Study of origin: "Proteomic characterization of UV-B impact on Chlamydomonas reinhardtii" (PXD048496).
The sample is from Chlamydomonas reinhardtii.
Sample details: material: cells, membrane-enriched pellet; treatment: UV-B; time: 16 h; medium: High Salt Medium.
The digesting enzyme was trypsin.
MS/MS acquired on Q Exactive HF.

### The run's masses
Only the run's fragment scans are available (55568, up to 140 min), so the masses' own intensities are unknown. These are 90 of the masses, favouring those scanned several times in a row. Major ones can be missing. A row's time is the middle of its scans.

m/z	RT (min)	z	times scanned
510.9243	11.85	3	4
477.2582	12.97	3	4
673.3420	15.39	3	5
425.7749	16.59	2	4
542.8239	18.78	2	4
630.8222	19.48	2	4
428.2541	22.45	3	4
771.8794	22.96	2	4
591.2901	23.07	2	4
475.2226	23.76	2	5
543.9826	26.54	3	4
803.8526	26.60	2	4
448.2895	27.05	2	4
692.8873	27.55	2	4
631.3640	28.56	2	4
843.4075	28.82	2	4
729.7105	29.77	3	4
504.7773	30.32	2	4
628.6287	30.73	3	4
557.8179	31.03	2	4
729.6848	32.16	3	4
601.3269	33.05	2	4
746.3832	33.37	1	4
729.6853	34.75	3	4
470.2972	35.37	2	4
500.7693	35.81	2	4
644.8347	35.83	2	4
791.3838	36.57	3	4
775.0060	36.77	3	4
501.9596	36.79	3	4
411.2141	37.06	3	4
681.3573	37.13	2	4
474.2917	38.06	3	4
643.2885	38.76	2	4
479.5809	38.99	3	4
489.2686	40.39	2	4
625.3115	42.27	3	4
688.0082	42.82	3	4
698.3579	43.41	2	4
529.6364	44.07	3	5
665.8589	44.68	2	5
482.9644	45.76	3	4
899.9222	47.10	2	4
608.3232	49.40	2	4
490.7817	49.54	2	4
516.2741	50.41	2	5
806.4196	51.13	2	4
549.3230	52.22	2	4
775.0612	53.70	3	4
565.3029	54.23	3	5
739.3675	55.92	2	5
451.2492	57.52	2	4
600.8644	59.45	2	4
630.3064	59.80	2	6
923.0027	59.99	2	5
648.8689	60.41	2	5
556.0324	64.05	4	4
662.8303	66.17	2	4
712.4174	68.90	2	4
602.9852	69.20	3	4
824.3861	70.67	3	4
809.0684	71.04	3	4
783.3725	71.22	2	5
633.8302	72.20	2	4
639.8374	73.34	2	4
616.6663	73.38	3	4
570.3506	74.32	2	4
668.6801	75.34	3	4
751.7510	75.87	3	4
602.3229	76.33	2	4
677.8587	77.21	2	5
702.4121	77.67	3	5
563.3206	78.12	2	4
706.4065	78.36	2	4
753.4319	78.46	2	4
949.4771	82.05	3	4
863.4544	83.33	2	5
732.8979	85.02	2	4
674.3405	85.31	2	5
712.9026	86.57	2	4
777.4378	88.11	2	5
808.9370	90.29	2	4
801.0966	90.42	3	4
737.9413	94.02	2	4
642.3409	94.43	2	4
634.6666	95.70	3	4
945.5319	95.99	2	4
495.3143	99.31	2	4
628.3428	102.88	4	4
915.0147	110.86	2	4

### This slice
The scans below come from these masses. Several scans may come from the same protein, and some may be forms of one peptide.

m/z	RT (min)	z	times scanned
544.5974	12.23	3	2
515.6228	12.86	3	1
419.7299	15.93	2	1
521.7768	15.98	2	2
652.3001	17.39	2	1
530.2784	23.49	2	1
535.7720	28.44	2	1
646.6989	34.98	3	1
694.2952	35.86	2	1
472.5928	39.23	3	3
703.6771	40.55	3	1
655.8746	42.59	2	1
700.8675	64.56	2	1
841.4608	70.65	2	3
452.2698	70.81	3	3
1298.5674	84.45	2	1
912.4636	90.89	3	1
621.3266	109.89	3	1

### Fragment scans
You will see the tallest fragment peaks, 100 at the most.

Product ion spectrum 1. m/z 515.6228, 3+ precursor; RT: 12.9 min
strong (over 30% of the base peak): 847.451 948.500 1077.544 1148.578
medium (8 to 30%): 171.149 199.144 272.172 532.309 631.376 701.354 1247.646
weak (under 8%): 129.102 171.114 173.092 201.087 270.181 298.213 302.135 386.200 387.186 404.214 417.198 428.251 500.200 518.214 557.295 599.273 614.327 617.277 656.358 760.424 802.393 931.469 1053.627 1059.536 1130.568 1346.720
Match: VVVVAETSEVKQEK [99%]
From: Uncharacterized protein (CHLRE_07g340200v5, A8ITK6)
Peak annotations: 404.214 -> y3 +QEK; 532.309 -> y4 +K; 631.376 -> y5 +V; 760.424 -> y6 +E; 847.451 -> y7 +S; 948.500 -> y8 +T; 1077.544 -> y9 +E; 1148.578 -> y10 +A; 1247.646 -> y11 +V; 1346.720 -> y12 +V; 199.144 -> b2 +VV; 298.213 -> b3 +V; 129.102 -> y1-H2O; 386.200 -> y3-H2O; 387.186 -> y3-NH3; 931.469 -> y8-NH3; 1059.536 -> y9-H2O; 1130.568 -> y10-H2O; 171.149 -> a2; 171.114 -> int(VA); 173.092 -> int(AE-CO); 201.087 -> int(AE); 270.181 -> int(VVA); 302.135 -> int(AET); 417.198 -> int(TSEV)
Probable co-eluting peptide: KAEVVESTSGGLDPR [z=3] - 272.172 -> y2; 428.251 -> b4; 614.327 -> y6; 656.358 -> b6; 701.354 -> y7

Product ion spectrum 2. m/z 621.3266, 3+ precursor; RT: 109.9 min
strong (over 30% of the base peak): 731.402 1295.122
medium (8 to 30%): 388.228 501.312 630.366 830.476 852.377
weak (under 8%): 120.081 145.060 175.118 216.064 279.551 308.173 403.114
Match: SGAADVELFAAVTELAAAR [90%]
From: Uncharacterized protein (CHLRE_09g415550v5, A8J4Z4)
Peak annotations: 175.118 -> y1 +R; 388.228 -> y4 +AAA; 501.312 -> y5 +L; 731.402 -> y7 +TE; 830.476 -> y8 +V; 145.060 -> b2 +SG; 120.081 -> Imm-F

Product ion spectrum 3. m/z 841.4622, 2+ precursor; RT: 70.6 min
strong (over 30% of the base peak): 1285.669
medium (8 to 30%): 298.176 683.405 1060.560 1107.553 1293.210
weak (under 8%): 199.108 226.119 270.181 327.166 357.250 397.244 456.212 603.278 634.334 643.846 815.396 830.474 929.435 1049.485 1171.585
Match: (fo)-VAVVPQTEFPTGAPLK [40%]; alternatively something unlisted [60%]
From: Uncharacterized protein (CHLRE_09g415550v5, A8J4Z4), if the peptide is right
Peak annotations: 357.250 -> y3 +PLK; 683.405 -> y7; 830.474 -> y8 +F; 1060.560 -> y10 +TE; 1285.669 -> y12 +PQ; 199.108 -> b2 +(fo)-VA; 298.176 -> b3 +V; 397.244 -> b4 +V; 1171.585 -> y11-NH3; 634.334 -> y12-H2O^2+; 270.181 -> a3; 226.119 -> int(PQ); 327.166 -> int(PQT); 603.278 -> int(PQTEF)

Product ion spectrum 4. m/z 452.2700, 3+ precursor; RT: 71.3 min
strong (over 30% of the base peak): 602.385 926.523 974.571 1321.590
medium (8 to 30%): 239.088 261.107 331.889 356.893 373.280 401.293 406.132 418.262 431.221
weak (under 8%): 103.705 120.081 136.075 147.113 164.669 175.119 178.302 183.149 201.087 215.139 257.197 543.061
Match: TLAELAGPLAASLK [90%]
From: Uncharacterized protein (CHLRE_09g415550v5, A8J4Z4)
Peak annotations: 147.113 -> y1 +K; 418.262 -> y4 +ASL; 602.385 -> y6 +LA; 215.139 -> b2 +TL

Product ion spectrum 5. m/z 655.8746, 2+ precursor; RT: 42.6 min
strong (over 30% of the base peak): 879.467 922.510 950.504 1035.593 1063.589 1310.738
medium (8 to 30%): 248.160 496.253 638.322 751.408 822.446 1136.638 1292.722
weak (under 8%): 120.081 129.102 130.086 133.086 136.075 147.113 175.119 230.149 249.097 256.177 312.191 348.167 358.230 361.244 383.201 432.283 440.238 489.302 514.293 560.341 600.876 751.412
Match: (fo)-RVPDAALAGALTK [60%]; alternatively something unlisted [40%]
From: Uncharacterized protein (CHLRE_09g415550v5, A8J4Z4), if the peptide is right
Peak annotations: 147.113 -> y1 +K; 248.160 -> y2 +T; 361.244 -> y3 +L; 432.283 -> y4 +A; 489.302 -> y5 +G; 560.341 -> y6 +A; 514.293 -> y11^2+; 496.253 -> b4; 638.322 -> b6 +AA; 751.408 -> b7 +L; 822.446 -> b8 +A; 879.467 -> b9 +G; 440.238 -> b9^2+; 950.504 -> b10 +A; 1063.589 -> b11 +L; 129.102 -> y1-H2O; 130.086 -> y1-NH3; 230.149 -> y2-H2O; 256.177 -> a2; 922.510 -> a10; 1035.593 -> a11; 1310.738 -> precursor

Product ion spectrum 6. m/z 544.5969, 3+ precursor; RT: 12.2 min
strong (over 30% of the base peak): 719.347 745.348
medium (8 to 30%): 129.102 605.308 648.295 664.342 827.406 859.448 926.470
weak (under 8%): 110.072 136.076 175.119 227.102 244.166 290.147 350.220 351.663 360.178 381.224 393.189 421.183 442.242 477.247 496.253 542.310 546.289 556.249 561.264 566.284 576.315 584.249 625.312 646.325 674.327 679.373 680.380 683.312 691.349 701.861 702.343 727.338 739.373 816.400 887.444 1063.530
Match: LRGDYNPAPSAAEDR [99%]
From: RNA binding protein (CHLRE_07g328400v5, A0A2K3DJP0)
Peak annotations: 175.119 -> y1 +R; 290.147 -> y2 +D; 561.264 -> y5 +AAE; 648.295 -> y6 +S; 745.348 -> y7 +P; 442.242 -> b4; 605.308 -> b5 +Y; 719.347 -> b6 +N; 360.178 -> b6^2+; 816.400 -> b7 +P; 887.444 -> b8 +A; 727.338 -> y7-H2O; 351.663 -> b6-NH3^2+; 691.349 -> a6; 859.448 -> a8; 136.076 -> Imm-Y

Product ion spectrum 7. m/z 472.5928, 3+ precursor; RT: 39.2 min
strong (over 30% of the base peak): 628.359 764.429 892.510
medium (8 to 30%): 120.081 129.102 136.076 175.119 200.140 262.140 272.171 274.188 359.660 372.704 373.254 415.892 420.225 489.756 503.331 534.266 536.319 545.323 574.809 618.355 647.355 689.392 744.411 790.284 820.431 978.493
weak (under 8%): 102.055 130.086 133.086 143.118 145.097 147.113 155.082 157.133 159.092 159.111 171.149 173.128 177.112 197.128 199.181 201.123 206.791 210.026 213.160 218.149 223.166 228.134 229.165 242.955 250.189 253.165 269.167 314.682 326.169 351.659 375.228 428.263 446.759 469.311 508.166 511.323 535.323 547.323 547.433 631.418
Match: AVPGLSAMADKLSR [99%]
From: Uncharacterized protein (CHLRE_09g415550v5, A8J4Z4)
Peak annotations: 175.119 -> y1 +R; 375.228 -> y3 +LS; 503.331 -> y4 +K; 618.355 -> y5 +D; 689.392 -> y6 +A; 820.431 -> y7 +M; 978.493 -> y9 +SA; 489.756 -> y9^2+; 574.809 -> y11^2+ +GL; 415.892 -> y12^3+ +P; 143.118 -> a2

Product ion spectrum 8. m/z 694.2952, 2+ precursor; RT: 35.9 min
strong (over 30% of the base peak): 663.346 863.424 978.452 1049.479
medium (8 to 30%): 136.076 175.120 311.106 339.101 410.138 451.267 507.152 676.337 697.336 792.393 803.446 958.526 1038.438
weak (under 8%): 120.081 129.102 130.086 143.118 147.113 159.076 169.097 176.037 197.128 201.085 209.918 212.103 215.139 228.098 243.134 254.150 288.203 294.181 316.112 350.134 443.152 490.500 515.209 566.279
Match: (fo)-M(ox)YADAEPDYLR [90%]
From: Uncharacterized protein (CHLRE_07g340200v5, A8ITK6)
Peak annotations: 175.120 -> y1 +R; 288.203 -> y2 +L; 451.267 -> y3 +Y; 663.346 -> y5 +PD; 792.393 -> y6 +E; 863.424 -> y7 +A; 978.452 -> y8 +D; 176.037 -> b1 +(fo)-M(ox); 339.101 -> b2 +Y; 410.138 -> b3 +A; 507.152 -> b4-H2O; 311.106 -> a2; 201.085 -> int(AE); 316.112 -> int(DAE); 350.134 -> int(YAD); 136.076 -> Imm-Y

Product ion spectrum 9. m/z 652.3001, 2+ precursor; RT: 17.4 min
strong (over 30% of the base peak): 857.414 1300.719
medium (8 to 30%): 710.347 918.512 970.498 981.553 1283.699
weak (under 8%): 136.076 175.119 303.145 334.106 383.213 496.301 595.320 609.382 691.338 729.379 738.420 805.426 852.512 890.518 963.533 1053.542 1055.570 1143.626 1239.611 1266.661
Match: ADM(ox)IFDEYKR [99%]
From: Uncharacterized protein (CHLRE_07g340200v5, A8ITK6)
Peak annotations: 175.119 -> y1 +R; 595.320 -> y4 +EYK; 710.347 -> y5 +D; 857.414 -> y6 +F; 970.498 -> y7 +I; 334.106 -> b3 +ADM(ox); 1053.542 -> y8-CH4SO; 136.076 -> Imm-Y

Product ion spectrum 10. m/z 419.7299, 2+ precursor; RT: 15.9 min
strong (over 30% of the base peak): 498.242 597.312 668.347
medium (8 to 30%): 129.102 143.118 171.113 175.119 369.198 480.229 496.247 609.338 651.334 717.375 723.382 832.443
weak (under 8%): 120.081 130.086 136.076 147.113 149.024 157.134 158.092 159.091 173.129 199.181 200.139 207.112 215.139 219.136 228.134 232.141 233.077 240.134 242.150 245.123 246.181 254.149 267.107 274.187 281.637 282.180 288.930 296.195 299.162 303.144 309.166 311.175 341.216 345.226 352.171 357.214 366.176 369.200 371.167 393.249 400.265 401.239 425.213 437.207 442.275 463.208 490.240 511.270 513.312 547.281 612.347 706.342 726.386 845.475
Match: GLAVEHGR [99%]
From: Uncharacterized protein (CHLRE_09g415550v5, A8J4Z4)
Peak annotations: 175.119 -> y1 +R; 232.141 -> y2 +G; 369.200 -> y3 +H; 498.242 -> y4 +E; 597.312 -> y5 +V; 299.162 -> y5^2+; 668.347 -> y6 +A; 171.113 -> b2 +GL; 242.150 -> b3 +A; 341.216 -> b4 +V; 158.092 -> y1-NH3; 352.171 -> y3-NH3; 480.229 -> y4-H2O; 143.118 -> a2; 267.107 -> int(EH); 366.176 -> int(VEH)

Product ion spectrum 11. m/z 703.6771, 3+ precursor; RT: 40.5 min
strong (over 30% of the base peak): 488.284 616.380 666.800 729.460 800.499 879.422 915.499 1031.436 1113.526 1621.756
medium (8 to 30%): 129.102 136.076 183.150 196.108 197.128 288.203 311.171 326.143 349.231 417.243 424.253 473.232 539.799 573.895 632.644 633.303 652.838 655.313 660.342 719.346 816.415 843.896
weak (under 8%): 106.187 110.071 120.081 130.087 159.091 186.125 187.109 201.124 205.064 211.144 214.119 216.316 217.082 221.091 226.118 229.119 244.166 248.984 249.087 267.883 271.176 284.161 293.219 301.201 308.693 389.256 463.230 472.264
Match: (fo)-GKPIM(ox)TDEDYDALKAELR [90%]
From: Uncharacterized protein (CHLRE_07g340200v5, A8ITK6)
Peak annotations: 288.203 -> y2 +LR; 417.243 -> y3 +E; 488.284 -> y4 +A; 616.380 -> y5 +K; 308.693 -> y5^2+; 729.460 -> y6 +L; 800.499 -> y7 +A; 539.799 -> y9^2+ +YD; 719.346 -> y12^2+ +DED; 632.644 -> y16^3+; 214.119 -> b2 +(fo)-GK; 311.171 -> b3 +P; 424.253 -> b4 +I; 1031.436 -> b9; 1621.756 -> b14; 271.176 -> y2-NH3; 196.108 -> b2-H2O; 655.313 -> b6-NH3; 186.125 -> a2; 183.150 -> int(PI-CO); 211.144 -> int(PI); 217.082 -> int(TD); 136.076 -> Imm-Y

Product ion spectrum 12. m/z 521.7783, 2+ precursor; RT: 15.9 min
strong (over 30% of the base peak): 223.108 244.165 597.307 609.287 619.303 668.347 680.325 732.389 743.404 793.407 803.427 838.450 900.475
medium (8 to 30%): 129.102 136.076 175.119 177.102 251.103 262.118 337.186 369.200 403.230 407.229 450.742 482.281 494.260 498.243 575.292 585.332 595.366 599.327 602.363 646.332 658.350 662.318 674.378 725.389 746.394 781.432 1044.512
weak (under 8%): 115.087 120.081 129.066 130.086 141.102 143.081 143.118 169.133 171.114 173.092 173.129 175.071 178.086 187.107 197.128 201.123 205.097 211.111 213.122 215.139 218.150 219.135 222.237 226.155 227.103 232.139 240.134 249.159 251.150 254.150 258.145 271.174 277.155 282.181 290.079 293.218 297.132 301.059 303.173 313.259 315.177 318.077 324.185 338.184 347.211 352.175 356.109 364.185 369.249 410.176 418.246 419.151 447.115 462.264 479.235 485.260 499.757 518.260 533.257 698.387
Relative to scan 10, the neutral mass is about 204.10 Da heavier. Shared peaks include scan 10's y1, y2, y3, y4, y5 and y6.
Match: GFGLAVEHGR [90%]
From: Uncharacterized protein (CHLRE_09g415550v5, A8J4Z4)
Peak annotations: 175.119 -> y1 +R; 232.139 -> y2 +G; 369.200 -> y3 +H; 498.243 -> y4 +E; 597.307 -> y5 +V; 668.347 -> y6 +A; 781.432 -> y7 +L; 838.450 -> y8 +G; 205.097 -> b2 +GF; 262.118 -> b3 +G; 352.175 -> y3-NH3; 793.407 -> b8-H2O; 177.102 -> a2; 120.081 -> Imm-F

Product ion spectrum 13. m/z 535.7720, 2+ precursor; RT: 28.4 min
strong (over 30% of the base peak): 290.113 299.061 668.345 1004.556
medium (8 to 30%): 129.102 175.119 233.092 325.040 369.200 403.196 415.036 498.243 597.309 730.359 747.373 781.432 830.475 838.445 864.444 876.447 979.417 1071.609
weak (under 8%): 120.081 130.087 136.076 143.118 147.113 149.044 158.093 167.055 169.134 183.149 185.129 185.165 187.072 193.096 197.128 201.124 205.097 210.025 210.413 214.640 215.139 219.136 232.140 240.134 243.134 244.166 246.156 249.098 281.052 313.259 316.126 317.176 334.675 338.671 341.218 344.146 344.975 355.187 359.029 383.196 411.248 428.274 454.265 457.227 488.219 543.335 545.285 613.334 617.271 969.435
Relative to scan 12, this peptide measures about 27.99 Da heavier. Shared peaks include that scan's y1, y2, y3, y4, y5, y6, y7 and y8. Moved by the same mass: scan 12's b2 to 233.092, b3 to 290.113.
Match: (fo)-GFGLAVEHGR [85%]; alternatively something unlisted [15%]
From: Uncharacterized protein (CHLRE_09g415550v5, A8J4Z4)
Peak annotations: 175.119 -> y1 +R; 232.140 -> y2 +G; 369.200 -> y3 +H; 498.243 -> y4 +E; 597.309 -> y5 +V; 668.345 -> y6 +A; 334.675 -> y6^2+; 781.432 -> y7 +L; 838.445 -> y8 +G; 233.092 -> b2 +(fo)-GF; 290.113 -> b3 +G; 403.196 -> b4 +L; 158.093 -> y1-NH3; 205.097 -> a2; 185.129 -> int(LA); 341.218 -> int(GLAV); 120.081 -> Imm-F

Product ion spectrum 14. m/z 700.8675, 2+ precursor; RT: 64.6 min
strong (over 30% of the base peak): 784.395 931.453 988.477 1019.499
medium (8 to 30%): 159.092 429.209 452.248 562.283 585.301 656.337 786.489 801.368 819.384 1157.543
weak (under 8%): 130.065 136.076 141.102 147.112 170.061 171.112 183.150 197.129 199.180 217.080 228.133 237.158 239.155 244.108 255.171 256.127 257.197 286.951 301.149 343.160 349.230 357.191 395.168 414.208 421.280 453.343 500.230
Match: LLWGFGAAGVQD(-h2o)GK [85%]; alternatively something unlisted [15%]
From: Uncharacterized protein (CHLRE_09g415550v5, A8J4Z4)
Peak annotations: 147.112 -> y1 +K; 301.149 -> y3 +D(-h2o)G; 429.209 -> y4 +Q; 585.301 -> y6 +GV; 656.337 -> y7 +A; 784.395 -> y9 +GA; 931.453 -> y10 +F; 988.477 -> y11 +G; 1157.543 -> y12-NH3; 199.180 -> a2; 228.133 -> int(VQ); 244.108 -> int(WG); 357.191 -> int(LWG); 159.092 -> Imm-W

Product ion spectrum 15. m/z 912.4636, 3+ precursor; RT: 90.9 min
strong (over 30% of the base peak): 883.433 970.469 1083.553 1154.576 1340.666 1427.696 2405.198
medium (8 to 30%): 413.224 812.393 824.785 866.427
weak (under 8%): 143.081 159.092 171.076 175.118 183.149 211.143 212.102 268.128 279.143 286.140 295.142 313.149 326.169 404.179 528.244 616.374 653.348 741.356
Match: AASTPLDGPSLANLSWALSAANVDHTR [99%]
From: Uncharacterized protein (CHLRE_09g415550v5, A8J4Z4)
Peak annotations: 175.118 -> y1 +R; 413.224 -> y3 +HT; 528.244 -> y4 +D; 741.356 -> y6 +NV; 812.393 -> y7 +A; 883.433 -> y8 +A; 970.469 -> y9 +S; 1083.553 -> y10 +L; 1154.576 -> y11 +A; 1340.666 -> y12 +W; 1427.696 -> y13 +S; 2405.198 -> y23; 143.081 -> b2 +AA; 866.427 -> y8-NH3; 212.102 -> b3-H2O; 313.149 -> b4-H2O; 183.149 -> int(PL-CO); 211.143 -> int(PL); 268.128 -> int(STP-H2O); 286.140 -> int(STP); 326.169 -> int(PLD); 159.092 -> Imm-W

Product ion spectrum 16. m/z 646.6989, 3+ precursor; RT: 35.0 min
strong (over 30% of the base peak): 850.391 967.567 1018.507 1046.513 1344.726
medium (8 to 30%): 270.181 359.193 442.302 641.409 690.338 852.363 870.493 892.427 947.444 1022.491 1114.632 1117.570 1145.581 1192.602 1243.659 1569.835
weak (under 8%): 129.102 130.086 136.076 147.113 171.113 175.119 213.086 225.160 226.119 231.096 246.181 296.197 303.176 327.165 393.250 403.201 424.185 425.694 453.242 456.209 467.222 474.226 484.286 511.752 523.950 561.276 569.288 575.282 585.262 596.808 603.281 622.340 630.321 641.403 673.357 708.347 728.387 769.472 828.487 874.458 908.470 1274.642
Match: VAVVPQTEFPTGAPLKQR [99%]
From: Uncharacterized protein (CHLRE_09g415550v5, A8J4Z4)
Peak annotations: 175.119 -> y1 +R; 303.176 -> y2 +Q; 641.409 -> y5 +PLK; 769.472 -> y7 +GA; 967.567 -> y9 +PT; 484.286 -> y9^2+; 1114.632 -> y10 +F; 622.340 -> y11^2+ +E; 1344.726 -> y12 +T; 1569.835 -> y14 +PQ; 171.113 -> b2 +VA; 270.181 -> b3 +V; 728.387 -> y13-NH3^2+; 226.119 -> int(GAP); 296.197 -> int(VVP); 327.165 -> int(PQT); 456.209 -> int(PQTE)

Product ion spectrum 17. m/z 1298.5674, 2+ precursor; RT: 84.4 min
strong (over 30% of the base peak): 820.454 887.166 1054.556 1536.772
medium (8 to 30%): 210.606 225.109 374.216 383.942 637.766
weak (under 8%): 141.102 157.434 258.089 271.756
Match: APC(cam)PSC(cam)GSENFSYFGDVFTVAGAR [60%]; alternatively something unlisted [40%]
From: Uncharacterized protein (CHLRE_07g340200v5, A8ITK6), if the peptide is right
Peak annotations: 374.216 -> y4; 820.454 -> y8; 1536.772 -> y14; 141.102 -> a2; 258.089 -> int(PC(cam))

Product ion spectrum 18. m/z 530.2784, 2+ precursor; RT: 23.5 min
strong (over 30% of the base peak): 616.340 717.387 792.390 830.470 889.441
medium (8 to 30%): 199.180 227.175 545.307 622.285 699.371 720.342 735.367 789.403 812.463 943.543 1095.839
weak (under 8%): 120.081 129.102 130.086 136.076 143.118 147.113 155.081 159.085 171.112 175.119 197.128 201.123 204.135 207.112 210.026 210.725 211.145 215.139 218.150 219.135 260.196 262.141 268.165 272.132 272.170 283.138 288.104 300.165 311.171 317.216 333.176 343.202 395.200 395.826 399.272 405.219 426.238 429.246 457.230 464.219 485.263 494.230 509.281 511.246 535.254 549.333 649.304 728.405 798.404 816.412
Relative to scan 7, this peptide measures about 356.21 Da lighter. Moved by the same mass: scan 7's y4 to 147.113 (y1 here), y5 to 262.141 (y2 here), y6 to 333.176 (y3 here), y7 to 464.219 (y4 here), y9 to 622.285 (y6 here).
Match: AVPGLSAMADK [99%]
From: Uncharacterized protein (CHLRE_09g415550v5, A8J4Z4)
Peak annotations: 147.113 -> y1 +K; 262.141 -> y2 +D; 333.176 -> y3 +A; 464.219 -> y4 +M; 535.254 -> y5 +A; 622.285 -> y6 +S; 735.367 -> y7 +L; 792.390 -> y8 +G; 889.441 -> y9 +P; 171.112 -> b2 +AV; 268.165 -> b3 +P; 129.102 -> y1-H2O; 130.086 -> y1-NH3; 143.118 -> a2

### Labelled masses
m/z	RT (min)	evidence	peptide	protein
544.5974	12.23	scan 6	LRGDYNPAPSAAEDR	RNA binding protein (A0A2K3DJP0)
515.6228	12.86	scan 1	VVVVAETSEVKQEK	Uncharacterized protein (A8ITK6)
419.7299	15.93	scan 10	GLAVEHGR	Uncharacterized protein (A8J4Z4)
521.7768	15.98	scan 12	GFGLAVEHGR	Uncharacterized protein (A8J4Z4)
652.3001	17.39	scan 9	ADM(ox)IFDEYKR	Uncharacterized protein (A8ITK6)
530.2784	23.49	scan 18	AVPGLSAMADK	Uncharacterized protein (A8J4Z4)
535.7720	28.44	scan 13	(fo)-GFGLAVEHGR	Uncharacterized protein (A8J4Z4)
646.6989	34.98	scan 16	VAVVPQTEFPTGAPLKQR	Uncharacterized protein (A8J4Z4)
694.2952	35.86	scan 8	(fo)-M(ox)YADAEPDYLR	Uncharacterized protein (A8ITK6)
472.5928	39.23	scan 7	AVPGLSAMADKLSR	Uncharacterized protein (A8J4Z4)
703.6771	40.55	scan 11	(fo)-GKPIM(ox)TDEDYDALKAELR	Uncharacterized protein (A8ITK6)
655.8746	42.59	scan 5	(fo)-RVPDAALAGALTK (uncertain)	Uncharacterized protein (A8J4Z4), if the peptide is right
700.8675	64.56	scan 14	LLWGFGAAGVQD(-h2o)GK	Uncharacterized protein (A8J4Z4)
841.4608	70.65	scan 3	(fo)-VAVVPQTEFPTGAPLK (only a guess)	Uncharacterized protein (A8J4Z4), if the peptide is right
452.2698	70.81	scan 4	TLAELAGPLAASLK	Uncharacterized protein (A8J4Z4)
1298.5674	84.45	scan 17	APC(cam)PSC(cam)GSENFSYFGDVFTVAGAR (uncertain)	Uncharacterized protein (A8ITK6), if the peptide is right
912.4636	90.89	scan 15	AASTPLDGPSLANLSWALSAANVDHTR	Uncharacterized protein (A8J4Z4)
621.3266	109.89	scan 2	SGAADVELFAAVTELAAAR	Uncharacterized protein (A8J4Z4)

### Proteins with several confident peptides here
- Scans 1, 8, 9 and 11: 4 peptides of Uncharacterized protein (CHLRE_07g340200v5, A8ITK6). These scans cover residues 137-154, 174-184 and 289-312 of its 333 residues. Scan 17 may belong here too.
- Scans 2, 4, 7, 10, 12, 13, 14, 15, 16 and 18: 9 peptides of Uncharacterized protein (CHLRE_09g415550v5, A8J4Z4). These scans cover residues 90-130, 147-165, 177-190, 349-358, 451-468 and 479-492 of its 494 residues. Scans 3 and 5 may belong here too.